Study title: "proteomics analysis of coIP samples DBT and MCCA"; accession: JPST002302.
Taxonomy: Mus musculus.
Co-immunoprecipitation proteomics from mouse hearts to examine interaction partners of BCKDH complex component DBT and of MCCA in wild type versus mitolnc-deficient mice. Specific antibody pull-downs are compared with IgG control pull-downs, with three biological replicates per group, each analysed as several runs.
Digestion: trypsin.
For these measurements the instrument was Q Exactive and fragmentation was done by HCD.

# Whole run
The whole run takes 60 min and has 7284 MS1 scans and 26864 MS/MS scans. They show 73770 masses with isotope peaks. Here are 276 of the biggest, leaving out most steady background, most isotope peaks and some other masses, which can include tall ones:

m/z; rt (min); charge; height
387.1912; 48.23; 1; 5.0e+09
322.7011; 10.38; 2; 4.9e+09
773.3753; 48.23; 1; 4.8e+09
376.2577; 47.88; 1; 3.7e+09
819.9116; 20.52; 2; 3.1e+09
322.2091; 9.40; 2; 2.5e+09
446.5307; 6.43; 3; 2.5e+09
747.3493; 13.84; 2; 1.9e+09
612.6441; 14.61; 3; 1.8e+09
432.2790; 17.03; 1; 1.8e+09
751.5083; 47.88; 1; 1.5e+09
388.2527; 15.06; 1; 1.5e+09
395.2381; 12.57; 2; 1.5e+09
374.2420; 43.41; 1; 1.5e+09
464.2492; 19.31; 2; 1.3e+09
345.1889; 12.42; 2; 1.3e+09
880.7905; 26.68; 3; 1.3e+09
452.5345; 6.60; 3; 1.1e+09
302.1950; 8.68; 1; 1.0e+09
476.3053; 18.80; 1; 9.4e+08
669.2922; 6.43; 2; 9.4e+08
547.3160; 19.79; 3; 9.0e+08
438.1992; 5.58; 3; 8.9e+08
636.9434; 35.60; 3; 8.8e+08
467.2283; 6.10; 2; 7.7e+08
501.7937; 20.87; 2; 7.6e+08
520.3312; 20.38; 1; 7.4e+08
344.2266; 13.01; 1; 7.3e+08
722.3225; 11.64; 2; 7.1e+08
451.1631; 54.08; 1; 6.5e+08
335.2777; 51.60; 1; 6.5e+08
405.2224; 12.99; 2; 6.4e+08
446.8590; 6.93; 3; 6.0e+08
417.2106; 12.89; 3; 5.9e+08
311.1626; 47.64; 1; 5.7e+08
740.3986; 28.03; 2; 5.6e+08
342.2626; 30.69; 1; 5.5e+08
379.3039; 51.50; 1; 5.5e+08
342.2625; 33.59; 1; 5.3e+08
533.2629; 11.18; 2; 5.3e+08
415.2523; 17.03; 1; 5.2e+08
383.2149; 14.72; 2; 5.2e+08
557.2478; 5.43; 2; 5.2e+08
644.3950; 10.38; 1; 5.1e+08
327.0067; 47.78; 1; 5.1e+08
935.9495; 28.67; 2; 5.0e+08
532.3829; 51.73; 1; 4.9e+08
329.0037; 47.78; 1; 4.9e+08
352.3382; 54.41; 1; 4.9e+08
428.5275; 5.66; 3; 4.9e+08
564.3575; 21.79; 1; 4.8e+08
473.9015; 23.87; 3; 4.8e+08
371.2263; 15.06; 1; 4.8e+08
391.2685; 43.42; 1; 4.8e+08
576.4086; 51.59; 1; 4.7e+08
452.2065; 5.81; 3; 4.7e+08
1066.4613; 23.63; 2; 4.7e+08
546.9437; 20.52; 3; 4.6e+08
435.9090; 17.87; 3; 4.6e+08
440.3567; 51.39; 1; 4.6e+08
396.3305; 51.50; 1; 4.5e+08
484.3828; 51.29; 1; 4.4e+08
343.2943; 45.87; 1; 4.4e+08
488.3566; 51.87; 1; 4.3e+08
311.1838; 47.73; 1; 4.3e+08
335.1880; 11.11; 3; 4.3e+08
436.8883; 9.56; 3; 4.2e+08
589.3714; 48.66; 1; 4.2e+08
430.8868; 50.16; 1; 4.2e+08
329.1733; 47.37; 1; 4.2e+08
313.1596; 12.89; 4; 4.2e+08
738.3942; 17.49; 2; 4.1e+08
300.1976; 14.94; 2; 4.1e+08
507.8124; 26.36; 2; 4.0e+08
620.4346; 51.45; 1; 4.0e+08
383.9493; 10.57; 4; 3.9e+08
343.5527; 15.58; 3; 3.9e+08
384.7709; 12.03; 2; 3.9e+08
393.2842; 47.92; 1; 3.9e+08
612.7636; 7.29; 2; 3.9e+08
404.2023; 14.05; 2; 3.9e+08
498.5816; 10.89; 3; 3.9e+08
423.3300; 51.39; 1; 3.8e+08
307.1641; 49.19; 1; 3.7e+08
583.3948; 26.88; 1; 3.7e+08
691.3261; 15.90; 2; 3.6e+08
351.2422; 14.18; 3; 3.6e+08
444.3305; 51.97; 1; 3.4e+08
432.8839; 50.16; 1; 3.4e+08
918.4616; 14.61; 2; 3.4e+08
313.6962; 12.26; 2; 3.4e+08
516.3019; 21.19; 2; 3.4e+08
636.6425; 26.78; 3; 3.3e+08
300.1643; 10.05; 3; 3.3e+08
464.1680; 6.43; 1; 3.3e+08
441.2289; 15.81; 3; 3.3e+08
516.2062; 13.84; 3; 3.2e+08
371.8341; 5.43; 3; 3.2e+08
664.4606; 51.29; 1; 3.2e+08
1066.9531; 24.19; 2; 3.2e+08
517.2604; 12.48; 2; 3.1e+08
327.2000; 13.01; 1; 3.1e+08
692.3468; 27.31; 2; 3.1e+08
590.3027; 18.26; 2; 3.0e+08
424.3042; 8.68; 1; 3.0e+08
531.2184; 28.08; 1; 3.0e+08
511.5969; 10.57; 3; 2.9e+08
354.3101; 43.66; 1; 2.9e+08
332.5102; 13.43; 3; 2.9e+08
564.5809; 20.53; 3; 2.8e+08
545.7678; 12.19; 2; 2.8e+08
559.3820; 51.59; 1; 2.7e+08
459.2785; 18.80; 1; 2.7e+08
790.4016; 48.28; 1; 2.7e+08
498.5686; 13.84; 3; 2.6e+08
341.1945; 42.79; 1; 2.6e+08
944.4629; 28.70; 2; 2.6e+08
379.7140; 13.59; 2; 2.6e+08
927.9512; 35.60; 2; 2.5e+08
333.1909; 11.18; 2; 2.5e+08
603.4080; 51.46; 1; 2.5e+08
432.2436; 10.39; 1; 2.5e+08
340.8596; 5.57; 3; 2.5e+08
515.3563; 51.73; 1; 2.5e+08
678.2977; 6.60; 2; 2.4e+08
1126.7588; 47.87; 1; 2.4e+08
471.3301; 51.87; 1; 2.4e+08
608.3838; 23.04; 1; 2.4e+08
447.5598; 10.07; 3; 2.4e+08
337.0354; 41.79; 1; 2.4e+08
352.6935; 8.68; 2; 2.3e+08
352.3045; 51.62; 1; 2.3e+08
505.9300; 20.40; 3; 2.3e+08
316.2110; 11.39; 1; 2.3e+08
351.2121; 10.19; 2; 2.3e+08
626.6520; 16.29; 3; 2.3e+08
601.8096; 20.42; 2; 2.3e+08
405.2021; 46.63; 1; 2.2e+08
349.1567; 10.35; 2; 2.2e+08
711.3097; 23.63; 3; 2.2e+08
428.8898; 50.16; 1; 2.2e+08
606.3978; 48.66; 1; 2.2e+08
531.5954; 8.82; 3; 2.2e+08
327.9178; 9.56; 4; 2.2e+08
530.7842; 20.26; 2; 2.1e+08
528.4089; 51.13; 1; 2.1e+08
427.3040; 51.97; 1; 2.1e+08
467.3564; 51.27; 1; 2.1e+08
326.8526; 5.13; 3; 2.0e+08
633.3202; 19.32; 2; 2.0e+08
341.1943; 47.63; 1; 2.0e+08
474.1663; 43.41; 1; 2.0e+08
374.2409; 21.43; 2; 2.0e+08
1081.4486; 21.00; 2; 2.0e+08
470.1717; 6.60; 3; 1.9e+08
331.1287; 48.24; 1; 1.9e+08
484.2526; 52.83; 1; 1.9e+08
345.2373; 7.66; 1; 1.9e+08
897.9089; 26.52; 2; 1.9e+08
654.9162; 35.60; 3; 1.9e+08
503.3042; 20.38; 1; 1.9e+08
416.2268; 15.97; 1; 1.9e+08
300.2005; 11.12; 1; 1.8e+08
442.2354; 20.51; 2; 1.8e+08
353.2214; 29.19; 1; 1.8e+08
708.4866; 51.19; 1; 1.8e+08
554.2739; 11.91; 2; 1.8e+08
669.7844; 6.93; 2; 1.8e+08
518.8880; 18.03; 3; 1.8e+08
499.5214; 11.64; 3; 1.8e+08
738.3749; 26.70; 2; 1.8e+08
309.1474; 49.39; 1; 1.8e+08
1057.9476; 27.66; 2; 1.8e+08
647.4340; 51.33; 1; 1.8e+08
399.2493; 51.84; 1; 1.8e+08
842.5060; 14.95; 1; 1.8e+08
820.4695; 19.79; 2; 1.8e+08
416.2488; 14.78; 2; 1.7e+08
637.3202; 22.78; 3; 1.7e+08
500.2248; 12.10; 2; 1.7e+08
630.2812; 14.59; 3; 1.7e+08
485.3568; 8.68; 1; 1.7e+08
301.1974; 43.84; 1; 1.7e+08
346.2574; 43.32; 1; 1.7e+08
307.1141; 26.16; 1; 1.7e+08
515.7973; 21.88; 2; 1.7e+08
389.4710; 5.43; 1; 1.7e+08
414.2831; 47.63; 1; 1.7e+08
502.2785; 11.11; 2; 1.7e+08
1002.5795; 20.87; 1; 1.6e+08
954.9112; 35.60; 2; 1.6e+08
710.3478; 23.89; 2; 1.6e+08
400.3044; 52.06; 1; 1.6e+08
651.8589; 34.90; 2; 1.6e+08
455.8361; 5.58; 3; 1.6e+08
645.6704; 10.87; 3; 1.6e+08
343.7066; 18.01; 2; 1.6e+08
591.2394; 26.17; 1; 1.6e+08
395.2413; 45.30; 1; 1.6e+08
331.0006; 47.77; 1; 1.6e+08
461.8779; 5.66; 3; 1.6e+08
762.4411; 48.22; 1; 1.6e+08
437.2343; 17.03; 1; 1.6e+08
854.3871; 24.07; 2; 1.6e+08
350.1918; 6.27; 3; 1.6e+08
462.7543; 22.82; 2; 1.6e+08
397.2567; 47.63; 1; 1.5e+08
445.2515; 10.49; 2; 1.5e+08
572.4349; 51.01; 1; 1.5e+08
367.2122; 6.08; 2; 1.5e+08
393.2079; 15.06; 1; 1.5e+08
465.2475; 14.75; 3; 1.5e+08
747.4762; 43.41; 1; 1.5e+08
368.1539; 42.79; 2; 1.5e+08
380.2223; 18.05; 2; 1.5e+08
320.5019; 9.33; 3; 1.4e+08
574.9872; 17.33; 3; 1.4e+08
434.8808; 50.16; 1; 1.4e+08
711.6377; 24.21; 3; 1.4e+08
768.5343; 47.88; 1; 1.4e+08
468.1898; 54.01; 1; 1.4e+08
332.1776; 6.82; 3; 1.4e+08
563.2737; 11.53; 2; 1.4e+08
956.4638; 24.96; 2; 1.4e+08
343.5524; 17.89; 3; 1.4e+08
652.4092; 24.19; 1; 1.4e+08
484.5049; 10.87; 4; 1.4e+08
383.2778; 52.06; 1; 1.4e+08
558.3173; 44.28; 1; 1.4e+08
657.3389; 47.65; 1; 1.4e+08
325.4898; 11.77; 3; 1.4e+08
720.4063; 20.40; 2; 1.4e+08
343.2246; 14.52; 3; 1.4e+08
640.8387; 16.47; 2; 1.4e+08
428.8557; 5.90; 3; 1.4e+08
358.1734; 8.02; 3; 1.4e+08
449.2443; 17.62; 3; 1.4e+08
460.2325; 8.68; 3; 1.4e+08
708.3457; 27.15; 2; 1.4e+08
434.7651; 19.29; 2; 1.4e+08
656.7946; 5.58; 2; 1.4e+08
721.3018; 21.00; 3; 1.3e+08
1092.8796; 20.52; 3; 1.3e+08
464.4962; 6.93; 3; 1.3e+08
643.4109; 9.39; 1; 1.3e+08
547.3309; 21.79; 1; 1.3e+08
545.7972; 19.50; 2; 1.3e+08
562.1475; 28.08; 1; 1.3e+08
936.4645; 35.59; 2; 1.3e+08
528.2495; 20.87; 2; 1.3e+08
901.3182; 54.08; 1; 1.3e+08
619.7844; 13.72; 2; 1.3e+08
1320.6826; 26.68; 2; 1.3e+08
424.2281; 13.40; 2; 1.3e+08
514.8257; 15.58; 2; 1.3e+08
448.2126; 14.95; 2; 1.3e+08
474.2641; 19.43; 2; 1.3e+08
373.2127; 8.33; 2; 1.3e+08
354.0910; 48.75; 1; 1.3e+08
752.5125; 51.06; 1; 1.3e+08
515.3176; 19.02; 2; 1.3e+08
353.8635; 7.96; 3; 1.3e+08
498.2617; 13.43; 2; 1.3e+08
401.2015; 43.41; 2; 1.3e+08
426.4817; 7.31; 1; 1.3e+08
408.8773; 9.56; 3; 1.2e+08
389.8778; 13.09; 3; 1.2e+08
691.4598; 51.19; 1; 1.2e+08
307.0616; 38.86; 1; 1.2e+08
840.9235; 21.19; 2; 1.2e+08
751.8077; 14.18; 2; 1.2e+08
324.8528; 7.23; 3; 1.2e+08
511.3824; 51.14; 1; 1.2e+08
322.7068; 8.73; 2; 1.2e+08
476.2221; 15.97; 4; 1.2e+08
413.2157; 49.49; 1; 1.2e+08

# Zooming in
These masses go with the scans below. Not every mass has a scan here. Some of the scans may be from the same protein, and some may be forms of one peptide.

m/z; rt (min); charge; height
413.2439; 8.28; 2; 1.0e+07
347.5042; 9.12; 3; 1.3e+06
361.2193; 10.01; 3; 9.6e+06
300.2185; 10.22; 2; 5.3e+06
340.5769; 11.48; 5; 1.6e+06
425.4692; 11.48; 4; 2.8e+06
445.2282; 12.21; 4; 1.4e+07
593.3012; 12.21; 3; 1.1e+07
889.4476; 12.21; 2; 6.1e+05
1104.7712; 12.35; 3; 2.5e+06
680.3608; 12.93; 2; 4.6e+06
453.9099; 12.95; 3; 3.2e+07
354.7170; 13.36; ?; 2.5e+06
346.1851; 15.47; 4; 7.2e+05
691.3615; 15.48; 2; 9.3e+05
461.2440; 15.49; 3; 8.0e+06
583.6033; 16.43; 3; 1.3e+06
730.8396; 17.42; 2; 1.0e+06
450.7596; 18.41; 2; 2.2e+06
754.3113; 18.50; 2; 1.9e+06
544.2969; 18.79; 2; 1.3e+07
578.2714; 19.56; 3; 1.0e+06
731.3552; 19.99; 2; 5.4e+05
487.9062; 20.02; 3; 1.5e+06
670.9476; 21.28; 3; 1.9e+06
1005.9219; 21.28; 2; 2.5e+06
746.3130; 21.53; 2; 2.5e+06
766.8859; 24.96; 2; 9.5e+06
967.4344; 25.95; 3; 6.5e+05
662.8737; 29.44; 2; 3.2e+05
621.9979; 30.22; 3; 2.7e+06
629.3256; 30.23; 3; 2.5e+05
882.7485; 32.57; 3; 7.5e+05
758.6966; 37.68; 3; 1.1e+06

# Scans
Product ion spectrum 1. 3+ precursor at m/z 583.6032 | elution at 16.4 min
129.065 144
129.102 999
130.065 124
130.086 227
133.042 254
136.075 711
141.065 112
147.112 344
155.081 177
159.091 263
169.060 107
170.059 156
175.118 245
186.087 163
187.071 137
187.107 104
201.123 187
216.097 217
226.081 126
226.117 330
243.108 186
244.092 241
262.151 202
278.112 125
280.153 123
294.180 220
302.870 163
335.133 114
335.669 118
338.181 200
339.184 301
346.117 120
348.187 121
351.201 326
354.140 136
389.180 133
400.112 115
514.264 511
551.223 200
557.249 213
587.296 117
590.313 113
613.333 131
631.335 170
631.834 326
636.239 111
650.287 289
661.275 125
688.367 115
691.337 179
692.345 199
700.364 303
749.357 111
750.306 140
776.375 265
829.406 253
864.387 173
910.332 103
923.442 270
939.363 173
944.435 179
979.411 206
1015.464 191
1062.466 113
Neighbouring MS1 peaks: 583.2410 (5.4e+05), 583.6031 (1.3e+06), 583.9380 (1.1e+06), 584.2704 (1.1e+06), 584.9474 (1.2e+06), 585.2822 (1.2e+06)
Match: IKNC(cam)AM(ox)ADESVYGFK, probability 0.99
Protein: Titin (Ttn, A2ASS6)
Annotation:
* 129.102 = y1-H2O
* 130.086 = y1-NH3
* 133.042 = Imm-C(cam)
* 136.075 = Imm-Y
* 147.112 = y1
* 294.180 = y2
* 346.117 = internal NC(cam)A
* 351.201 = y3
* 514.264 = y4
* 587.296 = b5
* 613.333 = y5
* 700.364 = y6
* 829.406 = y7
* 944.435 = y8
* 1015.464 = y9

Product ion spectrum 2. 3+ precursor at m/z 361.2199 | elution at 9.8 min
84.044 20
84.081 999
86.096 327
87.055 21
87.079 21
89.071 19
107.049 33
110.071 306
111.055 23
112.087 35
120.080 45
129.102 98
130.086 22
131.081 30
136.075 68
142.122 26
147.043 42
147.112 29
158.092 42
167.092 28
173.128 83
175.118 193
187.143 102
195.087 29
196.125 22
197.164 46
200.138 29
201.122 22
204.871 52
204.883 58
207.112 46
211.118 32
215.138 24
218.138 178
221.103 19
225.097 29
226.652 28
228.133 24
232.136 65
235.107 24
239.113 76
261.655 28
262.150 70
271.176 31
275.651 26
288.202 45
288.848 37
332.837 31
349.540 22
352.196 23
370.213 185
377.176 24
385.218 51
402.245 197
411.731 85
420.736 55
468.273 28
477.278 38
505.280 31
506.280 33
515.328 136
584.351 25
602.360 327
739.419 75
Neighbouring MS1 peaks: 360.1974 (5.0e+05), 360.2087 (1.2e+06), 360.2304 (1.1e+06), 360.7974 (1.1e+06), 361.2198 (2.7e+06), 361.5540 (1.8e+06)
Match: KLTHSLNIR, probability 0.99
Protein: Titin (Ttn, A2ASS6)
Annotation:
* 84.081 = Imm-K-NH3
* 86.096 = Imm-L/I
* 87.055 = Imm-N
* 110.071 = Imm-H
* 112.087 = Imm-R-NH3
* 158.092 = y1-NH3
* 173.128 = internal SL-CO
* 175.118 = y1
* 187.143 = internal LT-CO
* 200.138 = internal LN-CO
* 201.122 = internal SL
* 211.118 = internal TH-CO
* 215.138 = internal LT
* 221.103 = internal TH-H2O
* 225.097 = internal HS
* 228.133 = internal LN
* 232.136 = b4-NH3++
* 239.113 = internal TH
* 271.176 = y2-NH3
* 275.651 = b5-NH3++
* 288.202 = y2
* 352.196 = internal LTH
* 370.213 = y6++
* 385.218 = y3-NH3
* 402.245 = y3
* 411.731 = y7-H2O++
* 420.736 = y7++
* 468.273 = y8-H2O++
* 477.278 = y8++
* 515.328 = y4
* 584.351 = y5-H2O
* 602.360 = y5
* 739.419 = y6

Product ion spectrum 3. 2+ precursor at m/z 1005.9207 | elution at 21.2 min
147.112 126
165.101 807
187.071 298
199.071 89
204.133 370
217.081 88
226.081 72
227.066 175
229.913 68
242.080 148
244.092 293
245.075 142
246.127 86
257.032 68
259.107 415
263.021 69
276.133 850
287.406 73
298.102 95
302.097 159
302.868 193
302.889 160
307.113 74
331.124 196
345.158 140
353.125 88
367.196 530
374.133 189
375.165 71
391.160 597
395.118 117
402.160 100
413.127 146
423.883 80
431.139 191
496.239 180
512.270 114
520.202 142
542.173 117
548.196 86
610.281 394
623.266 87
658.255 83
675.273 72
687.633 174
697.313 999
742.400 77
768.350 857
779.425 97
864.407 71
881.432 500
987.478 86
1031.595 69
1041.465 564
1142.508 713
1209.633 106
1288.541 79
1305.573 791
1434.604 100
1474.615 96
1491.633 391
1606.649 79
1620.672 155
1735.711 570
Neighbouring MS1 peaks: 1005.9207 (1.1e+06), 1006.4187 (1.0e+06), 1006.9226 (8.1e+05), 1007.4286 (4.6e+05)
Match: FQDEGEYTC(cam)LASNEYGK, probability 0.99
Protein: Titin (Ttn, A2ASS6)
Annotation:
* 147.112 = y1
* 187.071 = internal EG
* 204.133 = y2
* 217.081 = internal DE-CO
* 227.066 = internal DE-H2O
* 244.092 = internal QD
* 245.075 = internal DE
* 259.107 = b2-NH3
* 276.133 = b2
* 302.097 = internal DEG
* 331.124 = internal SNE
* 345.158 = internal C(cam)LA
* 367.196 = y3
* 374.133 = b3-NH3
* 375.165 = internal TC(cam)L
* 391.160 = b3
* 402.160 = internal ASNE
* 431.139 = internal DEGE
* 496.239 = y4
* 520.202 = b4
* 610.281 = y5
* 697.313 = y6
* 768.350 = y7
* 864.407 = y8-NH3
* 881.432 = y8
* 1041.465 = y9
* 1142.508 = y10
* 1288.541 = y11-NH3
* 1305.573 = y11
* 1434.604 = y12
* 1474.615 = y13-NH3
* 1491.633 = y13
* 1620.672 = y14
* 1735.711 = y15

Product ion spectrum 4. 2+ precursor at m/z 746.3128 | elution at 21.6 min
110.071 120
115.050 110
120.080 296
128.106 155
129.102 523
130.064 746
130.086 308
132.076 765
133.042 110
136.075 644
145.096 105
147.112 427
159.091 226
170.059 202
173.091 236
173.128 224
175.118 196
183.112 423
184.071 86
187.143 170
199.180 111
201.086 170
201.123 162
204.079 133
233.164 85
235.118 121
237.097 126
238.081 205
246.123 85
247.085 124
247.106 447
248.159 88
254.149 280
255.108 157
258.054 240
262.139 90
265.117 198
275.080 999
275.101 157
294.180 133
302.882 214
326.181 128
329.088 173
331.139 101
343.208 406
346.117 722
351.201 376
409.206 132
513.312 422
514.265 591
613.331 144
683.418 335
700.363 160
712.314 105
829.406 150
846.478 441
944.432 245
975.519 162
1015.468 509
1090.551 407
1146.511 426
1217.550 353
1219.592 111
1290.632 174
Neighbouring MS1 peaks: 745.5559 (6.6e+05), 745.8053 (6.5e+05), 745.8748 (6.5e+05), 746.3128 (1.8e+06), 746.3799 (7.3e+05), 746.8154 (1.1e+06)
Relative to scan 1, the neutral mass is about 257.18 Da lighter. Recurring here: scan 1's y2, y3, y4, y5, y6, y7, y8 and y9.
Match: NC(cam)AMADESVYGFK, probability 0.99
Protein: Titin (Ttn, A2ASS6)
Annotation:
* 120.080 = Imm-F
* 129.102 = y1-H2O
* 130.086 = y1-NH3
* 133.042 = Imm-C(cam)
* 136.075 = Imm-Y
* 147.112 = y1
* 247.085 = a2
* 258.054 = b2-NH3
* 275.080 = b2
* 294.180 = y2
* 329.088 = b3-NH3
* 346.117 = b3
* 351.201 = y3
* 514.265 = y4
* 613.331 = y5
* 700.363 = y6
* 829.406 = y7
* 944.432 = y8
* 1015.468 = y9
* 1146.511 = y10
* 1217.550 = y11
Probably co-isolated: VTAENEYGIGLPAR, charge 2, m/z 745.39; its peaks: y1 175.118, b2 201.123, y3 343.208, y5 513.312, y7 683.418, y8 846.478, y9 975.519

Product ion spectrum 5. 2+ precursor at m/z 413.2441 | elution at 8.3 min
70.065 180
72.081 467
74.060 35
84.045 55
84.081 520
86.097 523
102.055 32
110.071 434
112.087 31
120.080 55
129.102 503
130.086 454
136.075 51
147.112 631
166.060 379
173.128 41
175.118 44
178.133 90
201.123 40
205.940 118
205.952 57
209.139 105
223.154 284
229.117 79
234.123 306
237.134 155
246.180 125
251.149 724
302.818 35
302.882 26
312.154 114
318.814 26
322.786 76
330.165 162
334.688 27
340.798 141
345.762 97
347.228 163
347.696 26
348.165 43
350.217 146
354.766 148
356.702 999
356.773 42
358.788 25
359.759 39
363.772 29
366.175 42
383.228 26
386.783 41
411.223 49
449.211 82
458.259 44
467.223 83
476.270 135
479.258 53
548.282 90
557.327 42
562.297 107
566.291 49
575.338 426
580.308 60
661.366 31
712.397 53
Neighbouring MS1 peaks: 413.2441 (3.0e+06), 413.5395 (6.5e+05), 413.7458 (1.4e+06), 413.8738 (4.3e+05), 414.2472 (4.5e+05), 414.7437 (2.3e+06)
Match: LHVETVK, probability 0.99
Protein: Titin (Ttn, A2ASS6)
Annotation:
* 72.081 = Imm-V
* 74.060 = Imm-T
* 84.045 = Imm-E-H2O
* 84.081 = Imm-K-NH3
* 86.097 = Imm-L/I
* 102.055 = Imm-E
* 110.071 = Imm-H
* 129.102 = y1-H2O
* 130.086 = y1-NH3
* 147.112 = y1
* 173.128 = internal TV-CO
* 201.123 = internal TV
* 209.139 = internal HV-CO
* 223.154 = a2
* 229.117 = internal VE
* 237.134 = internal HV
* 246.180 = y2
* 251.149 = b2
* 312.154 = internal VET-H2O
* 330.165 = internal VET
* 347.228 = y3
* 347.696 = y6-H2O++
* 348.165 = internal HVE-H2O
* 350.217 = b3
* 356.702 = y6++
* 366.175 = internal HVE
* 458.259 = y4-H2O
* 467.223 = internal HVET
* 476.270 = y4
* 479.258 = b4
* 557.327 = y5-H2O
* 562.297 = b5-H2O
* 575.338 = y5
* 580.308 = b5
* 661.366 = b6-H2O
* 712.397 = y6

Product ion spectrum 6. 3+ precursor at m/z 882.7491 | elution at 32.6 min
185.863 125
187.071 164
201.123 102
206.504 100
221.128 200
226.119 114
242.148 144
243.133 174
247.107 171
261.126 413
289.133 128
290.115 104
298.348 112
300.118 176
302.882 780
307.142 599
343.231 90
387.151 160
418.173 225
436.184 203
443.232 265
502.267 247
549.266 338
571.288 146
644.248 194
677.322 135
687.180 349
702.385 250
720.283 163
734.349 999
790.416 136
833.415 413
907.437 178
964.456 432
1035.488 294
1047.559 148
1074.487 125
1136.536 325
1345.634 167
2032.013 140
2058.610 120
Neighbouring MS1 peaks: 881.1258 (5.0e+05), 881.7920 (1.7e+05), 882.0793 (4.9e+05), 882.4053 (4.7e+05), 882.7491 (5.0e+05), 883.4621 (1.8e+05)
Match: LM(ox)LQSISPSDAGEYTAMVGQLEC(cam)K as its M+2 isotope, probability 0.99
Protein: Titin (Ttn, A2ASS6)
Annotation:
* 187.071 = internal DA
* 201.123 = internal SI
* 242.148 = internal LQ
* 243.133 = internal LE
* 261.126 = b2
* 289.133 = y2-H2O
* 290.115 = y2-NH3
* 300.118 = internal PSD
* 307.142 = y2
* 387.151 = internal SPSD
* 418.173 = y3-H2O
* 436.184 = y3
* 502.267 = b4
* 549.266 = y4
* 571.288 = b5-H2O
* 677.322 = y5
* 702.385 = b6
* 734.349 = y6
* 833.415 = y7
* 964.456 = y8
* 1035.488 = y9
* 1136.536 = y10
* 1345.634 = b13

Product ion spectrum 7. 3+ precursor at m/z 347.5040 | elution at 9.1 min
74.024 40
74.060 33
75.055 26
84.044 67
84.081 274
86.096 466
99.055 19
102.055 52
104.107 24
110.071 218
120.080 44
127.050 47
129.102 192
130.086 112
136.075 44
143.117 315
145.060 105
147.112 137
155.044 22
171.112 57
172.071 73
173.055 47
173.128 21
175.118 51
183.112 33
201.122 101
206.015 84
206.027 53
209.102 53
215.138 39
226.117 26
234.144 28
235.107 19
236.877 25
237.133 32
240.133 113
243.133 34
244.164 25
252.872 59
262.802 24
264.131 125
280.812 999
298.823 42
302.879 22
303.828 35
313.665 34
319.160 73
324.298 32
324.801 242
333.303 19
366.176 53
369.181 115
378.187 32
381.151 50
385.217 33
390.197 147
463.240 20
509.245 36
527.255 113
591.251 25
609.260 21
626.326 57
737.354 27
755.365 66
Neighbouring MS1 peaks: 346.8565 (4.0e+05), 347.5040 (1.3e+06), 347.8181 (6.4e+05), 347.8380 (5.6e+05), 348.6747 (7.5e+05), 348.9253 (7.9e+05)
Match: DGIEVHAGDK, probability 0.99
Protein: Titin (Ttn, A2ASS6)
Annotation:
* 74.060 = y1++
* 84.044 = Imm-E-H2O
* 84.081 = Imm-K-NH3
* 86.096 = Imm-L/I
* 102.055 = Imm-E
* 110.071 = Imm-H
* 129.102 = y1-H2O
* 130.086 = y1-NH3
* 145.060 = a2
* 147.112 = y1
* 155.044 = b2-H2O
* 173.055 = b2
* 264.131 = y5++
* 313.665 = y6++
* 319.160 = y3
* 366.176 = internal EVH
* 369.181 = y7-H2O++
* 378.187 = y7++
* 381.151 = internal HAGD
* 390.197 = y4
* 463.240 = y9++
* 509.245 = y5-H2O
* 527.255 = y5
* 626.326 = y6
* 737.354 = y7-H2O
* 755.365 = y7

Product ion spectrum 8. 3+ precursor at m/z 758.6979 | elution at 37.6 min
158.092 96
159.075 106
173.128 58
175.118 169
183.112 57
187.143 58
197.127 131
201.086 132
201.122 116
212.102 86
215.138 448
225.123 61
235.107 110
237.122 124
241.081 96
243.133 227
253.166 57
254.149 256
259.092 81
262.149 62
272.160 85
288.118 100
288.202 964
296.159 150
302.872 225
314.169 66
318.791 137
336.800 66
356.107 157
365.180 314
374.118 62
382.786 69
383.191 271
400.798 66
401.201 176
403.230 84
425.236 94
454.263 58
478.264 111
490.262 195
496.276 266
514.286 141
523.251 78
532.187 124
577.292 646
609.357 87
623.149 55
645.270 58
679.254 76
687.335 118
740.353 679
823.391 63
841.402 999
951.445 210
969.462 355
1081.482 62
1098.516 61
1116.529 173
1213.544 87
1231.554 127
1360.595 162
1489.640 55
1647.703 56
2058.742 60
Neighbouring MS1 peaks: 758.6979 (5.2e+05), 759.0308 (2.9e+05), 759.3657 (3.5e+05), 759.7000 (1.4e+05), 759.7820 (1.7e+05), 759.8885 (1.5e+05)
Match: EIASLLSAEEDFQTYSSDLR, probability 0.99
Protein: Titin (Ttn, A2ASS6)
Annotation:
* 158.092 = y1-NH3
* 159.075 = internal AS
* 173.128 = internal SL-CO
* 175.118 = y1
* 183.112 = internal SL-H2O
* 201.086 = internal AE
* 201.122 = internal SL
* 215.138 = a2
* 225.123 = b2-H2O
* 237.122 = y4-NH3++
* 241.081 = internal EE-H2O
* 243.133 = b2
* 254.149 = internal IAS-H2O
* 259.092 = internal EE
* 272.160 = internal IAS
* 288.118 = internal SAE
* 288.202 = y2
* 296.159 = b3-H2O
* 314.169 = b3
* 356.107 = internal EED-H2O
* 374.118 = internal EED
* 383.191 = b4-H2O
* 401.201 = b4
* 403.230 = y3
* 490.262 = y4
* 496.276 = b5-H2O
* 514.286 = b5
* 577.292 = y5
* 609.357 = b6-H2O
* 740.353 = y6
* 823.391 = y7-H2O
* 841.402 = y7
* 951.445 = y8-H2O
* 969.462 = y8
* 1098.516 = y9-H2O
* 1116.529 = y9
* 1213.544 = y10-H2O
* 1231.554 = y10
* 1360.595 = y11
* 1489.640 = y12
* 1647.703 = y14

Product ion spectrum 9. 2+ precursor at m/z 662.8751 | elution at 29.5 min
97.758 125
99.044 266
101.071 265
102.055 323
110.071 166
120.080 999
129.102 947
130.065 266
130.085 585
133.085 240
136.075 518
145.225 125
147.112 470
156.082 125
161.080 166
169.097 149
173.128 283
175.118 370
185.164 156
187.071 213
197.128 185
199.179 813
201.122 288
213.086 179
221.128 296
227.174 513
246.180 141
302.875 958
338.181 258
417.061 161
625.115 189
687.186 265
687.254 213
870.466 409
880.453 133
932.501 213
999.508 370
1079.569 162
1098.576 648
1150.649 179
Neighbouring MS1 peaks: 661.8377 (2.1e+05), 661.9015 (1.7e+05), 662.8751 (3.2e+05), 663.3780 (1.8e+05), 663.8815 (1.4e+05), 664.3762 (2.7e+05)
Match: LIVEGAVVEFVK and a sodium ion in place of a proton (+21.982 Da), position not fixed by the fragments, probability 0.90
Protein: Titin (Ttn, A2ASS6)
Annotation:
* 102.055 = Imm-E
* 120.080 = Imm-F
* 129.102 = y1-H2O
* 130.085 = y1-NH3
* 147.112 = y1
* 199.179 = a2
* 227.174 = b2
* 246.180 = y2
* 870.466 = y8
* 932.501 = b9
* 999.508 = y9
* 1079.569 = b10
* 1098.576 = y10

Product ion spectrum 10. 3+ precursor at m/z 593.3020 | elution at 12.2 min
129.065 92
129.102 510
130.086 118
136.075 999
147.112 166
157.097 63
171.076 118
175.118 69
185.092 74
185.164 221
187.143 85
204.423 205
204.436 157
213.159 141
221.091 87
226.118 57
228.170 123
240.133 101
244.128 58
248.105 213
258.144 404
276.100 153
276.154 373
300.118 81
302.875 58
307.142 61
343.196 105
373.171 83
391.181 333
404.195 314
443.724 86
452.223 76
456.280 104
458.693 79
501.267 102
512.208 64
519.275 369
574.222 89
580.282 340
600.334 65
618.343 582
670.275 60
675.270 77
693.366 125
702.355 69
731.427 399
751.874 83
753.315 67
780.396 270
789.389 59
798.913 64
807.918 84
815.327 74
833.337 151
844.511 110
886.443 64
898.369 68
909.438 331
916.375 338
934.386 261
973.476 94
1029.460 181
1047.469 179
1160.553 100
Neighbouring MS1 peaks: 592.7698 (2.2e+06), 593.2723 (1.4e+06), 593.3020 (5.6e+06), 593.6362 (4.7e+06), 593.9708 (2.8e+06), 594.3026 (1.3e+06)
Match: YGTDHTSATLIVKDEK, probability 0.99
Protein: Titin (Ttn, A2ASS6)
Annotation:
* 129.102 = y1-H2O
* 130.086 = y1-NH3
* 136.075 = Imm-Y
* 147.112 = y1
* 185.164 = internal IV-CO
* 213.159 = internal IV
* 221.091 = b2
* 228.170 = internal VK
* 244.128 = internal KD
* 258.144 = y2-H2O
* 276.154 = y2
* 343.196 = internal VKD
* 373.171 = y3-H2O
* 391.181 = y3
* 456.280 = internal IVKD
* 458.693 = b9-H2O++
* 501.267 = y4-H2O
* 519.275 = y4
* 574.222 = b5
* 600.334 = y5-H2O
* 618.343 = y5
* 675.270 = b6
* 731.427 = y6
* 751.874 = b14++
* 798.913 = y15-H2O++
* 807.918 = y15++
* 815.327 = b8-H2O
* 833.337 = b8
* 844.511 = y7
* 916.375 = b9-H2O
* 934.386 = b9
* 1029.460 = b10-H2O
* 1047.469 = b10
* 1160.553 = b11

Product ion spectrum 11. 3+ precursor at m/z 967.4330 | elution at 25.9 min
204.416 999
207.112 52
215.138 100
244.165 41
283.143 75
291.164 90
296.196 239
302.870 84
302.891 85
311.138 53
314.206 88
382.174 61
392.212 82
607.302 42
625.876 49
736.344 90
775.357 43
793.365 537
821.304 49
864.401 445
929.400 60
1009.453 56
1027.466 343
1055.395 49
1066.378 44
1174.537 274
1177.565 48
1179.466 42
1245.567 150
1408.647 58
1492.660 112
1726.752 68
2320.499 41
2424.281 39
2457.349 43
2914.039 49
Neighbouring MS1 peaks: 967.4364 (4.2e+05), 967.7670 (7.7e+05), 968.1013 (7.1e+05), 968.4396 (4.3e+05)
Match: LTVLNM(ox)MKDDEGEYAFYAGENTTSGK, probability 0.50; or LTVLNMM(ox)KDDEGEYAFYAGENTTSGK, probability 0.45
Protein: Titin (Ttn, A2ASS6)
Annotation (top candidate):
* 215.138 = b2
* 283.143 = internal FY-CO
* 291.164 = y3
* 296.196 = b3-H2O
* 311.138 = internal FY
* 314.206 = b3
* 382.174 = internal YAF
* 392.212 = y4
* 607.302 = y6
* 736.344 = y7
* 775.357 = y8-H2O
* 793.365 = y8
* 864.401 = y9
* 1009.453 = y10-H2O
* 1027.466 = y10
* 1174.537 = y11
* 1245.567 = y12
* 1492.660 = b13
* 1726.752 = b15

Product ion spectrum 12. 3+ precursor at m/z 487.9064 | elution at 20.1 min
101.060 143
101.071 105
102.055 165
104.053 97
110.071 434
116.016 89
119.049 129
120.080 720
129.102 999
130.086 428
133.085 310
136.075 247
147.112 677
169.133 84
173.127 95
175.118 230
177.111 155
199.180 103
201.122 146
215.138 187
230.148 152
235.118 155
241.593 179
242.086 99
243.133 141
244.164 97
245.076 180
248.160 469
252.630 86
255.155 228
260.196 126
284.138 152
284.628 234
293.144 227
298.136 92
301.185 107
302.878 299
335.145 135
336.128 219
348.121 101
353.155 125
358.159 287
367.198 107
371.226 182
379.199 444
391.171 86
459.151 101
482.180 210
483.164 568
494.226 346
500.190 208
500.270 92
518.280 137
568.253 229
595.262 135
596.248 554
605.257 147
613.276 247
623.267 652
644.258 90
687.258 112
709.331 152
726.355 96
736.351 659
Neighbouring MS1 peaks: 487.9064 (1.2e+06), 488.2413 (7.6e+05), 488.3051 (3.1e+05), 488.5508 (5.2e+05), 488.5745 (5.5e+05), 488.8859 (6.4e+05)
Match: QSHM(ox)LLIEDMTK, probability 0.99
Protein: Titin (Ttn, A2ASS6)
Annotation:
* 101.071 = a1
* 102.055 = Imm-E
* 104.053 = Imm-M
* 110.071 = Imm-H
* 129.102 = y1-H2O
* 130.086 = y1-NH3
* 147.112 = y1
* 215.138 = internal IE-CO
* 230.148 = y2-H2O
* 241.593 = b4-H2O++
* 242.086 = b4-NH3++
* 243.133 = internal IE
* 245.076 = internal ED
* 248.160 = y2
* 298.136 = b5-H2O++
* 335.145 = b3-H2O
* 336.128 = b3-NH3
* 348.121 = internal DMT
* 353.155 = b3
* 358.159 = internal IED
* 379.199 = y3
* 482.180 = b4-H2O
* 483.164 = b4-NH3
* 494.226 = y4
* 500.190 = b4
* 595.262 = b5-H2O
* 596.248 = b5-NH3
* 605.257 = y5-H2O
* 613.276 = b5
* 623.267 = y5
* 709.331 = b6-NH3
* 726.355 = b6
* 736.351 = y6

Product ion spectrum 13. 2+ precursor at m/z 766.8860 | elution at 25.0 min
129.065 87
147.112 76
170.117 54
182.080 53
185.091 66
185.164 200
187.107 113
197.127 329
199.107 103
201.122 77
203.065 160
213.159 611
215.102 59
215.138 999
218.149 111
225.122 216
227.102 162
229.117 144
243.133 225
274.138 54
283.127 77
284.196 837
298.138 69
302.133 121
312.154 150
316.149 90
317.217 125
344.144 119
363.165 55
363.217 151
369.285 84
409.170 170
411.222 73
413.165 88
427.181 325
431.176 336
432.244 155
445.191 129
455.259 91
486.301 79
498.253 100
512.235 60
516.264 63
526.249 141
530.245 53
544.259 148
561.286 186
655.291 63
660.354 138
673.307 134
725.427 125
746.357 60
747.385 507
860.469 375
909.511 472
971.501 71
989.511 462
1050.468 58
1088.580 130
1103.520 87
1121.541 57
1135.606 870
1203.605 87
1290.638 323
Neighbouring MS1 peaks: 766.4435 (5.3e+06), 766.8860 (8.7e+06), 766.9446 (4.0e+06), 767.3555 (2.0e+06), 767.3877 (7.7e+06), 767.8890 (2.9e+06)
Match: EISDVEISVEDVAK, probability 0.99
Protein: Titin (Ttn, A2ASS6)
Annotation:
* 147.112 = y1
* 187.107 = internal SV
* 201.122 = y2-NH3
* 203.065 = internal SD
* 215.102 = internal DV
* 215.138 = a2
* 218.149 = y2
* 225.122 = b2-H2O
* 229.117 = internal VE
* 243.133 = b2
* 298.138 = internal ISD-H2O
* 302.133 = internal SDV
* 312.154 = b3-H2O
* 316.149 = internal ISD
* 317.217 = y3
* 344.144 = internal DVE
* 427.181 = b4-H2O
* 431.176 = internal SDVE
* 432.244 = y4
* 445.191 = b4
* 516.264 = a5
* 526.249 = b5-H2O
* 544.259 = b5
* 561.286 = y5
* 655.291 = b6-H2O
* 660.354 = y6
* 673.307 = b6
* 747.385 = y7
* 860.469 = y8
* 971.501 = y9-H2O
* 989.511 = y9
* 1088.580 = y10
* 1203.605 = y11
* 1290.638 = y12

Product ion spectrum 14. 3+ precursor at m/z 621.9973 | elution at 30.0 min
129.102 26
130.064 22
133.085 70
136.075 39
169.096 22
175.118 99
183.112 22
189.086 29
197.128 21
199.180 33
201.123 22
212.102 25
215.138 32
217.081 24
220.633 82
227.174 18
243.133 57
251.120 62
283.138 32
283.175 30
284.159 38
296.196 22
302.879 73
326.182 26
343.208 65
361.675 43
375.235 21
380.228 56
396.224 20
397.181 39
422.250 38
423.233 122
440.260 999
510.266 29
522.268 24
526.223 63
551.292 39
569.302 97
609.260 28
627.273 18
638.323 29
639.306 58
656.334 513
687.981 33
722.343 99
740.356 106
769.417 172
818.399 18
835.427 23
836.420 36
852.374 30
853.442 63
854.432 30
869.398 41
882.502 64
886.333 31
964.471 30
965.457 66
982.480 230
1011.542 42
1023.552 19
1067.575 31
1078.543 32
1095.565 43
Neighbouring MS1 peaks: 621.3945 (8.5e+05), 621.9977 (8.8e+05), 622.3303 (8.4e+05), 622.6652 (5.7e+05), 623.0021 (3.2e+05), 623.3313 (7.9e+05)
Match: LPNANETLELLSEPPAR, probability 0.99
Protein: Titin (Ttn, A2ASS6)
Annotation:
* 169.096 = internal PA
* 175.118 = y1
* 183.112 = internal LS-H2O
* 189.086 = internal SE-CO
* 197.128 = internal TL-H2O
* 199.180 = internal LL-CO
* 201.123 = internal LS
* 212.102 = internal PN
* 215.138 = internal TL
* 217.081 = internal SE
* 220.633 = y4++
* 227.174 = internal LL
* 243.133 = internal LE
* 283.138 = internal PNA
* 326.182 = y3-NH3
* 343.208 = y3
* 396.224 = b4
* 397.181 = internal PNAN
* 422.250 = y4-H2O
* 423.233 = y4-NH3
* 440.260 = y4
* 510.266 = b5
* 526.223 = internal PNANE
* 551.292 = y5-H2O
* 569.302 = y5
* 627.273 = internal PNANET
* 638.323 = y6-H2O
* 639.306 = b6
* 656.334 = y6
* 722.343 = b7-H2O
* 740.356 = b7
* 769.417 = y7
* 835.427 = b8-H2O
* 853.442 = b8
* 882.502 = y8
* 964.471 = b9-H2O
* 965.457 = b9-NH3
* 982.480 = b9
* 1011.542 = y9
* 1067.575 = a10
* 1078.543 = b10-NH3
* 1095.565 = b10

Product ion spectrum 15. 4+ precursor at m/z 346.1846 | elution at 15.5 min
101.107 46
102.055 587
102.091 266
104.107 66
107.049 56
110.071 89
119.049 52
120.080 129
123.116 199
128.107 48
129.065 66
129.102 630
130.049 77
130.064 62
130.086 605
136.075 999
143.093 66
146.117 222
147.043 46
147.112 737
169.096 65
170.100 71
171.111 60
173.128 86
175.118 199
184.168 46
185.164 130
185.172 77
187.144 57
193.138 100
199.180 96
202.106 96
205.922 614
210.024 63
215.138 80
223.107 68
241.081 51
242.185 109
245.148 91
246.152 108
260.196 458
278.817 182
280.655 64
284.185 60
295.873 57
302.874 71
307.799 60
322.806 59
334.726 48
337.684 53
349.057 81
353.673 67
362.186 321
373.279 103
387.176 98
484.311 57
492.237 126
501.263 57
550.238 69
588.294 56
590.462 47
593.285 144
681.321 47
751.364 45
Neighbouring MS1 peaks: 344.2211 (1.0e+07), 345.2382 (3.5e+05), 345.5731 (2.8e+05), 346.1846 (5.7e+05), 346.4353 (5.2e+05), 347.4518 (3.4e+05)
Match: KKDESYEELLK, probability 0.99
Protein: Titin (Ttn, A2ASS6)
Annotation:
* 101.107 = a1
* 102.055 = Imm-E
* 129.102 = b2++
* 130.086 = y1-NH3
* 136.075 = Imm-Y
* 147.112 = y1
* 187.144 = y3++
* 242.185 = y2-H2O
* 260.196 = y2
* 373.279 = y3
* 484.311 = y4-H2O
* 501.263 = b4
* 588.294 = b5
* 751.364 = b6

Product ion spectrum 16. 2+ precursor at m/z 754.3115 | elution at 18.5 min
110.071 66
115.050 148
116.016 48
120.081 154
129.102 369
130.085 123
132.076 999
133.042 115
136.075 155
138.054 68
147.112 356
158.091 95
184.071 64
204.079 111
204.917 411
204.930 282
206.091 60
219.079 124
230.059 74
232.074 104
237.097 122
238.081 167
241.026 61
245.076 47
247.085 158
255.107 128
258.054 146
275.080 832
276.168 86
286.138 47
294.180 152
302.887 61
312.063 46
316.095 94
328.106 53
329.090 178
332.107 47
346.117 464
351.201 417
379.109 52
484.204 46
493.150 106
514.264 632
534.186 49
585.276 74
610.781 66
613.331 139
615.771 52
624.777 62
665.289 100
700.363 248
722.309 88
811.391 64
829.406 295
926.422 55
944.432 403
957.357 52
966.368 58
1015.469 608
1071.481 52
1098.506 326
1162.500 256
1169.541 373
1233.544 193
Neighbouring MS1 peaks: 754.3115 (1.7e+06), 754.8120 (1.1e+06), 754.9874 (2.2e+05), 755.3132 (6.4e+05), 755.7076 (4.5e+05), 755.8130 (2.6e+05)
Compared with scan 4, the neutral mass is about 16.00 Da heavier. Recurring here: scan 4's y2, y3, y4, y5, y6, y7, y8 and y9. Shifted by that mass: that scan's y10 to 1162.500, y11 to 1233.544.
Match: NC(cam)AM(ox)ADESVYGFK, probability 0.99
Protein: Titin (Ttn, A2ASS6)
Annotation:
* 120.081 = Imm-F
* 129.102 = y1-H2O
* 130.085 = y1-NH3
* 133.042 = Imm-C(cam)
* 136.075 = Imm-Y
* 147.112 = y1
* 204.079 = internal C(cam)A-CO
* 219.079 = internal AM(ox)
* 232.074 = internal C(cam)A
* 245.076 = internal DE
* 247.085 = a2
* 258.054 = b2-NH3
* 275.080 = b2
* 276.168 = y2-H2O
* 294.180 = y2
* 328.106 = b3-H2O
* 329.090 = b3-NH3
* 332.107 = internal DES
* 346.117 = b3
* 351.201 = y3
* 379.109 = internal C(cam)AM(ox)
* 493.150 = b4
* 514.264 = y4
* 613.331 = y5
* 700.363 = y6
* 722.309 = parent-CH4SO++
* 811.391 = y7-H2O
* 829.406 = y7
* 926.422 = y8-H2O
* 944.432 = y8
* 1015.469 = y9
* 1098.506 = y10-CH4SO
* 1162.500 = y10
* 1169.541 = y11-CH4SO
* 1233.544 = y11

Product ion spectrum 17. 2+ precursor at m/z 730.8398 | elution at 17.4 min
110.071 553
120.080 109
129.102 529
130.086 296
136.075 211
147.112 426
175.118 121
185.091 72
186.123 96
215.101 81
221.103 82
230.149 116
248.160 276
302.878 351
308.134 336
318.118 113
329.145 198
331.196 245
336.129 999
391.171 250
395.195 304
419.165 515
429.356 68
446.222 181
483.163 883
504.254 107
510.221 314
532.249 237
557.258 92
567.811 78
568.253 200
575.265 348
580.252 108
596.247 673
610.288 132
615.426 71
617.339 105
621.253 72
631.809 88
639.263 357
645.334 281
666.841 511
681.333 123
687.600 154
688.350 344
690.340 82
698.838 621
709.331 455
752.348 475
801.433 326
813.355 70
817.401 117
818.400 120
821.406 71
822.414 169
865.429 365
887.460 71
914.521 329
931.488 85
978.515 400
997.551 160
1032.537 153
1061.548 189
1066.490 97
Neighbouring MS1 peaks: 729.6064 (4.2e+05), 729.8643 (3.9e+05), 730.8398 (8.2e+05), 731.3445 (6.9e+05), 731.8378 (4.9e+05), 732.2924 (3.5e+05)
Match: (pyro)-QSHM(ox)LLIEDM(ox)TK, probability 0.99
Protein: Titin (Ttn, A2ASS6)
Annotation:
* 110.071 = Imm-H
* 129.102 = y1-H2O
* 130.086 = y1-NH3
* 147.112 = y1
* 230.149 = y2-H2O
* 248.160 = y2
* 308.134 = a3
* 318.118 = b3-H2O
* 331.196 = y3-CH4SO
* 336.129 = b3
* 395.195 = y3
* 419.165 = b4-CH4SO
* 446.222 = y4-CH4SO
* 483.163 = b4
* 510.221 = y4
* 532.249 = b5-CH4SO
* 568.253 = a5
* 575.265 = y5-CH4SO
* 596.247 = b5
* 621.253 = y5-H2O
* 631.809 = y10++
* 639.263 = y5
* 645.334 = b6-CH4SO
* 681.333 = a6
* 688.350 = y6-CH4SO
* 698.838 = parent-CH4SO++
* 709.331 = b6
* 752.348 = y6
* 801.433 = y7-CH4SO
* 822.414 = b7
* 865.429 = y7
* 887.460 = b8-CH4SO
* 914.521 = y8-CH4SO
* 978.515 = y8
* 1061.548 = y9-CH4SO
* 1066.490 = b9

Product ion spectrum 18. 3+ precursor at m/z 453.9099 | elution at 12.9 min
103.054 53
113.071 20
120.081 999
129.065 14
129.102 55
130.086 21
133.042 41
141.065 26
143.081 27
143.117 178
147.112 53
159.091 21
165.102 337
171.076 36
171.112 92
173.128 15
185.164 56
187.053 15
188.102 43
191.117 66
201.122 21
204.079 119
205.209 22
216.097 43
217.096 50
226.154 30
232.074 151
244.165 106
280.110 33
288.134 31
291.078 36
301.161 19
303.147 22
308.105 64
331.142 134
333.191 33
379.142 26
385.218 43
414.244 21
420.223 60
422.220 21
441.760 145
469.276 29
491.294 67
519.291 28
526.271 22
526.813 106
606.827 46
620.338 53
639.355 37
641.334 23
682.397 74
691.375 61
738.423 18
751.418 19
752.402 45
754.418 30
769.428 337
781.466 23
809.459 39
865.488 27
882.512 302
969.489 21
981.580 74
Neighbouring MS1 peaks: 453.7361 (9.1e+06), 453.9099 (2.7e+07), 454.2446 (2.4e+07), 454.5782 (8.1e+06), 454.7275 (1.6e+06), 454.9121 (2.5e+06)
Match: FC(cam)AVISGRPQPK, probability 0.99
Protein: Titin (Ttn, A2ASS6)
Annotation:
* 120.081 = Imm-F
* 129.102 = y1-H2O
* 130.086 = y1-NH3
* 133.042 = Imm-C(cam)
* 143.117 = internal AV-CO
* 147.112 = y1
* 171.112 = internal AV
* 173.128 = internal IS-CO
* 201.122 = internal IS
* 204.079 = internal C(cam)A-CO
* 226.154 = y2-H2O
* 232.074 = internal C(cam)A
* 244.165 = y2
* 280.110 = a2
* 301.161 = internal SGR
* 308.105 = b2
* 331.142 = internal C(cam)AV
* 333.191 = y6-NH3++
* 379.142 = b3
* 385.218 = y7++
* 414.244 = internal ISGR
* 441.760 = y8++
* 469.276 = y4
* 491.294 = y9++
* 526.813 = y10++
* 606.827 = y11++
* 682.397 = y6
* 751.418 = y7-H2O
* 752.402 = y7-NH3
* 769.428 = y7
* 865.488 = y8-NH3
* 882.512 = y8
* 981.580 = y9
Probably co-isolated: NTATVSWK, charge 2, m/z 453.74; its peaks: b2 216.097, y3 420.223, y4 519.291, y5 620.338, y6 691.375

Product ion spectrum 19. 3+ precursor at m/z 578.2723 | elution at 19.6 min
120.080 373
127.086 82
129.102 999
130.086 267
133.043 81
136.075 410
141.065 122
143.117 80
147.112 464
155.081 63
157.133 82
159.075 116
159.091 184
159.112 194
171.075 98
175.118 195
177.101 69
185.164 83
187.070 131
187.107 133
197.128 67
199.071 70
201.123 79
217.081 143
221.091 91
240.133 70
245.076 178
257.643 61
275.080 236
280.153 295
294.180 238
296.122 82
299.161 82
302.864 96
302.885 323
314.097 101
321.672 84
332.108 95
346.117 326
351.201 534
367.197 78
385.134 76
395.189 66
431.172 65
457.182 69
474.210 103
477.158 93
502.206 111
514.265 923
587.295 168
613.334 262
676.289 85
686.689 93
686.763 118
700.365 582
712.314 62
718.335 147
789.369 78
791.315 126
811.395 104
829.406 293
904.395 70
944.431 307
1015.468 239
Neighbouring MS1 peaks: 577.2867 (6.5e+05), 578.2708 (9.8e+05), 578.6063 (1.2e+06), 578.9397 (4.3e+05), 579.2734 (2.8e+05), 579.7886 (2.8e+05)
Compared with scan 1, the neutral mass is about 15.99 Da lighter. The peaks in common include that scan's y2, y3, y4, y5, y6, y7, y8 and y9.
Match: IKNC(cam)AMADESVYGFK, probability 0.99
Protein: Titin (Ttn, A2ASS6)
Annotation:
* 120.080 = Imm-F
* 129.102 = y1-H2O
* 130.086 = y1-NH3
* 133.043 = Imm-C(cam)
* 136.075 = Imm-Y
* 147.112 = y1
* 159.075 = internal AD-CO
* 159.112 = internal SV-CO
* 187.070 = internal AD
* 187.107 = internal SV
* 199.071 = internal ES-H2O
* 217.081 = internal ES
* 221.091 = internal YG
* 245.076 = internal DE
* 275.080 = internal NC(cam)
* 294.180 = y2
* 314.097 = internal DES-H2O
* 332.108 = internal DES
* 346.117 = internal NC(cam)A
* 351.201 = y3
* 395.189 = b7++
* 431.172 = internal DESV
* 474.210 = internal KNC(cam)A
* 477.158 = internal NC(cam)AM
* 514.265 = y4
* 587.295 = b5
* 613.334 = y5
* 700.365 = y6
* 718.335 = b6
* 789.369 = b7
* 811.395 = y7-H2O
* 829.406 = y7
* 904.395 = b8
* 944.431 = y8
* 1015.468 = y9

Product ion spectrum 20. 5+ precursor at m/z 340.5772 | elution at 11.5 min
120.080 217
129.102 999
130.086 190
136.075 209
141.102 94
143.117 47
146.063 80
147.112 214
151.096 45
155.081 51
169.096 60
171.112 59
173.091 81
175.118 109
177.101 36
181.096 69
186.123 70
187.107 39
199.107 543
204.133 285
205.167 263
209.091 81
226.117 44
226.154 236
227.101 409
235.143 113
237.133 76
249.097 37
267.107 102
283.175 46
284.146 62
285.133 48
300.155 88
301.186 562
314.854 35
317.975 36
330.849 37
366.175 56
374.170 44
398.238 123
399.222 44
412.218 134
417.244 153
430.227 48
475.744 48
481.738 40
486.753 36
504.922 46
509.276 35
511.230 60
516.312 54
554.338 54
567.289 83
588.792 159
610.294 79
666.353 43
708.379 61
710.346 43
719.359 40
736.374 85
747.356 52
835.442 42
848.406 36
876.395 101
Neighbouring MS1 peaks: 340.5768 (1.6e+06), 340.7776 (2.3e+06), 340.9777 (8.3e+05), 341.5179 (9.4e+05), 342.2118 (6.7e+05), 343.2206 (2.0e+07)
Match: APEPKPEFHVHEPGK, probability 0.99
Protein: Titin (Ttn, A2ASS6)
Annotation:
* 120.080 = Imm-F
* 129.102 = y1-H2O
* 130.086 = y1-NH3
* 141.102 = a2
* 147.112 = y1
* 151.096 = y3++
* 169.096 = b2
* 186.123 = y2-H2O
* 187.107 = y2-NH3
* 204.133 = y2
* 283.175 = y3-H2O
* 284.146 = y5++
* 301.186 = y3
* 366.175 = internal VHE
* 374.170 = internal PEF
* 412.218 = y4-H2O
* 430.227 = y4
* 475.744 = y8++
* 511.230 = internal PEFH
* 567.289 = y5
* 588.792 = y10++
* 610.294 = internal PEFHV
* 666.353 = y6
* 736.374 = internal PKPEFH
* 747.356 = internal PEFHVH

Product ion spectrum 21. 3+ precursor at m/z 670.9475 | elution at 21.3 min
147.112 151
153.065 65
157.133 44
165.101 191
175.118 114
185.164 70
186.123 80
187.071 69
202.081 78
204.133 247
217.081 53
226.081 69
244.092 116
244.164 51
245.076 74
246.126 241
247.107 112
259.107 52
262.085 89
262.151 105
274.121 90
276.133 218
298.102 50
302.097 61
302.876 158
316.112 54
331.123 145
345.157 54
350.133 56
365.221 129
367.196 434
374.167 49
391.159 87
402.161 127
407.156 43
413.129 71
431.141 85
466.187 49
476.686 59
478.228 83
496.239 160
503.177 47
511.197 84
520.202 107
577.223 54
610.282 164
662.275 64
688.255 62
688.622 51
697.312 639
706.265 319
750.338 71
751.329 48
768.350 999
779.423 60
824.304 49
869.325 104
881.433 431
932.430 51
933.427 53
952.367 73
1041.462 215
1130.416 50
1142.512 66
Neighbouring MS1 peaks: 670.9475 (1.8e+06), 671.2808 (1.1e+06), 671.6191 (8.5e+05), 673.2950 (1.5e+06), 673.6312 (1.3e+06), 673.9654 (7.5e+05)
The same neutral mass as scan 3, at another charge and at about the same time. Recurring here: scan 3's y3, y4, y5, y6, y7, y8, y9 and y10.
Match: FQDEGEYTC(cam)LASNEYGK, probability 0.99
Protein: Titin (Ttn, A2ASS6)
Annotation:
* 147.112 = y1
* 186.123 = y2-H2O
* 187.071 = internal EG
* 202.081 = internal SN
* 204.133 = y2
* 217.081 = internal DE-CO
* 244.092 = internal QD
* 245.076 = internal DE
* 246.126 = internal C(cam)L-CO
* 259.107 = b2-NH3
* 262.085 = internal TC(cam)
* 274.121 = internal C(cam)L
* 276.133 = b2
* 298.102 = internal EGE-H2O
* 302.097 = internal DEG
* 316.112 = internal EGE
* 331.123 = internal SNE
* 345.157 = internal C(cam)LA
* 350.133 = internal GEY
* 367.196 = y3
* 391.159 = b3
* 402.161 = internal ASNE
* 407.156 = internal NEY
* 431.141 = internal DEGE
* 478.228 = y4-H2O
* 496.239 = y4
* 503.177 = b4-NH3
* 520.202 = b4
* 577.223 = b5
* 610.282 = y5
* 688.255 = b6-H2O
* 697.312 = y6
* 706.265 = b6
* 750.338 = y7-H2O
* 751.329 = y7-NH3
* 768.350 = y7
* 869.325 = b7
* 881.433 = y8
* 952.367 = b8-H2O
* 1041.462 = y9
* 1142.512 = y10

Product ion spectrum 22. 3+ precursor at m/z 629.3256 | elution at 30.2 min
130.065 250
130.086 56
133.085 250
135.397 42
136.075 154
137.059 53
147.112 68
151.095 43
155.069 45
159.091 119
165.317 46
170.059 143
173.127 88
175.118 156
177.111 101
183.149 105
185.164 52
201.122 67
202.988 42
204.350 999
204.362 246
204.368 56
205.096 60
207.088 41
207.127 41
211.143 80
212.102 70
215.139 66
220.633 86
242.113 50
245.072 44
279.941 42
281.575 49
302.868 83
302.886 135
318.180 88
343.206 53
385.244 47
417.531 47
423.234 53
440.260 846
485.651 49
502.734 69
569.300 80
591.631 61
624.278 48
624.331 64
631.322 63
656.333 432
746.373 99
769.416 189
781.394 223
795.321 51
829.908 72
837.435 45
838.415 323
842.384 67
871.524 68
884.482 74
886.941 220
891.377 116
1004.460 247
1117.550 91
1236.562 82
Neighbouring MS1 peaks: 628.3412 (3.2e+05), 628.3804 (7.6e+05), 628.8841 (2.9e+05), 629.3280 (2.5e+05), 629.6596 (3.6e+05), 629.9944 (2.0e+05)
Against scan 14, this peptide measures about 21.98 Da heavier. Recurring here: scan 14's y1, y3, y4, y4++, y5, y6 and y7. Shifted by that mass: that scan's b9 to 1004.460, b10 to 1117.550.
Match: LPNANETLELLSEPPAR with a sodium ion in place of a proton (+21.982 Da); the site is not settled, probability 0.90
Protein: Titin (Ttn, A2ASS6)
Annotation:
* 173.127 = internal LS-CO
* 175.118 = y1
* 183.149 = a2
* 201.122 = internal LS
* 211.143 = b2
* 212.102 = internal PN
* 215.139 = internal TL
* 220.633 = y4++
* 343.206 = y3
* 423.234 = y4-NH3
* 440.260 = y4
* 569.300 = y5
* 591.631 = y16+++
* 624.331 = y11++
* 656.333 = y6
* 769.416 = y7
* 781.394 = y14++
* 829.908 = y15-NH3++
* 838.415 = y15++
* 886.941 = y16++
* 1004.460 = b9
* 1117.550 = b10

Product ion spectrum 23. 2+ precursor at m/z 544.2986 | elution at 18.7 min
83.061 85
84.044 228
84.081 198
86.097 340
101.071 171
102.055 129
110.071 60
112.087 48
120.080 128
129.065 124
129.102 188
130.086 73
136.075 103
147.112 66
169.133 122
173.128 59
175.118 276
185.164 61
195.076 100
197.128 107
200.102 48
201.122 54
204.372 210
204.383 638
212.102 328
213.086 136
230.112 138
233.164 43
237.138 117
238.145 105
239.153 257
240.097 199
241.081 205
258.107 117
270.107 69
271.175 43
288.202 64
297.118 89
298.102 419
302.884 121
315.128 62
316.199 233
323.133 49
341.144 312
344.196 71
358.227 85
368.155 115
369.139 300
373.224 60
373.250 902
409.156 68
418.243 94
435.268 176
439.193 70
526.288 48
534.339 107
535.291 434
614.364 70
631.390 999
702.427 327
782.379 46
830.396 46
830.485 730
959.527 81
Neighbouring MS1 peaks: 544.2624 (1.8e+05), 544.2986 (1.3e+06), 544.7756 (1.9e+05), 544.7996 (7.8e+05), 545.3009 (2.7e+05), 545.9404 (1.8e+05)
Match: QEGAAPVFIR, probability 0.99
Protein: Titin (Ttn, A2ASS6)
Annotation:
* 84.044 = Imm-E-H2O
* 86.097 = Imm-L/I
* 101.071 = a1
* 102.055 = Imm-E
* 112.087 = Imm-R-NH3
* 120.080 = Imm-F
* 129.065 = internal GA
* 169.133 = internal PV-CO
* 175.118 = y1
* 197.128 = internal PV
* 200.102 = internal GAA
* 230.112 = a2
* 240.097 = b2-H2O
* 241.081 = b2-NH3
* 258.107 = b2
* 271.175 = y2-NH3
* 288.202 = y2
* 297.118 = b3-H2O
* 298.102 = b3-NH3
* 315.128 = b3
* 316.199 = y5++
* 344.196 = internal PVF
* 368.155 = b4-H2O
* 369.139 = b4-NH3
* 418.243 = y3-NH3
* 435.268 = y3
* 439.193 = b5-H2O
* 534.339 = y4
* 535.291 = parent-H2O++
* 614.364 = y5-NH3
* 631.390 = y5
* 702.427 = y6
* 782.379 = b8-H2O
* 830.485 = y8
* 959.527 = y9

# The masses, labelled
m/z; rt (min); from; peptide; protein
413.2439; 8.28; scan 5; LHVETVK; Ttn
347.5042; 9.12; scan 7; DGIEVHAGDK; Ttn
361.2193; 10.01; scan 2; KLTHSLNIR; Ttn
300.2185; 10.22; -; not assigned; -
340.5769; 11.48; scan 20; APEPKPEFHVHEPGK; Ttn
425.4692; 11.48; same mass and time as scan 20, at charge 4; APEPKPEFHVHEPGK; Ttn
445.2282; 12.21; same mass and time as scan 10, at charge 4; YGTDHTSATLIVKDEK; Ttn
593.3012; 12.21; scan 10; YGTDHTSATLIVKDEK; Ttn
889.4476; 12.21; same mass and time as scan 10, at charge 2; YGTDHTSATLIVKDEK; Ttn
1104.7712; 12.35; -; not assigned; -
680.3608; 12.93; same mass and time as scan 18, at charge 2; FC(cam)AVISGRPQPK; Ttn
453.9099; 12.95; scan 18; FC(cam)AVISGRPQPK; Ttn
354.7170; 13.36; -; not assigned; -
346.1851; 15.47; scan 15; KKDESYEELLK; Ttn
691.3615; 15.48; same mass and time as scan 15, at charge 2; KKDESYEELLK; Ttn
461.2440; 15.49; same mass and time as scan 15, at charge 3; KKDESYEELLK; Ttn
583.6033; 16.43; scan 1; IKNC(cam)AM(ox)ADESVYGFK; Ttn
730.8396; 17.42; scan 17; (pyro)-QSHM(ox)LLIEDM(ox)TK; Ttn
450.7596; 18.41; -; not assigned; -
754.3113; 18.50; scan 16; NC(cam)AM(ox)ADESVYGFK; Ttn
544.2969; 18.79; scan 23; QEGAAPVFIR; Ttn
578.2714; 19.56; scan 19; IKNC(cam)AMADESVYGFK; Ttn
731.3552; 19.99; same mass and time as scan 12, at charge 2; QSHM(ox)LLIEDMTK; Ttn
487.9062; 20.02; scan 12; QSHM(ox)LLIEDMTK; Ttn
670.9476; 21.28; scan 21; FQDEGEYTC(cam)LASNEYGK; Ttn
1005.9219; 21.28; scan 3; FQDEGEYTC(cam)LASNEYGK; Ttn
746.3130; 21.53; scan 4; NC(cam)AMADESVYGFK; Ttn
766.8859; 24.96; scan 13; EISDVEISVEDVAK; Ttn
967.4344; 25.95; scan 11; LTVLNM(ox)MKDDEGEYAFYAGENTTSGK (site uncertain); Ttn
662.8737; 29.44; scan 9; LIVEGAVVEFVK and a sodium ion in place of a proton (+21.982 Da), position not fixed by the fragments; Ttn
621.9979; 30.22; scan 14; LPNANETLELLSEPPAR; Ttn
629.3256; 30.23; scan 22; LPNANETLELLSEPPAR + a sodium ion in place of a proton (+21.982 Da) (site open); Ttn
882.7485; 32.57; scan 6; LM(ox)LQSISPSDAGEYTAMVGQLEC(cam)K as its M+2 isotope; Ttn
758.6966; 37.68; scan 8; EIASLLSAEEDFQTYSSDLR; Ttn

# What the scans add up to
- Scans 1, 2, 3, 4, 5, 6, 7, 8, 9, 10, 11, 12, 13, 14, 15, 16, 17, 18, 19, 20, 21, 22 and 23: 18 peptides of Titin (Ttn, A2ASS6). These scans cover residues 1789-1804, 1948-1962, 2028-2038, 2216-2225, 2266-2277, 2414-2425, 2595-2620, 2772-2786, 2796-2802, 2857-2880, 3026-3034, 3264-3275, 3460-3496, 3504-3527 and 3573-3589 of its 35213 residues.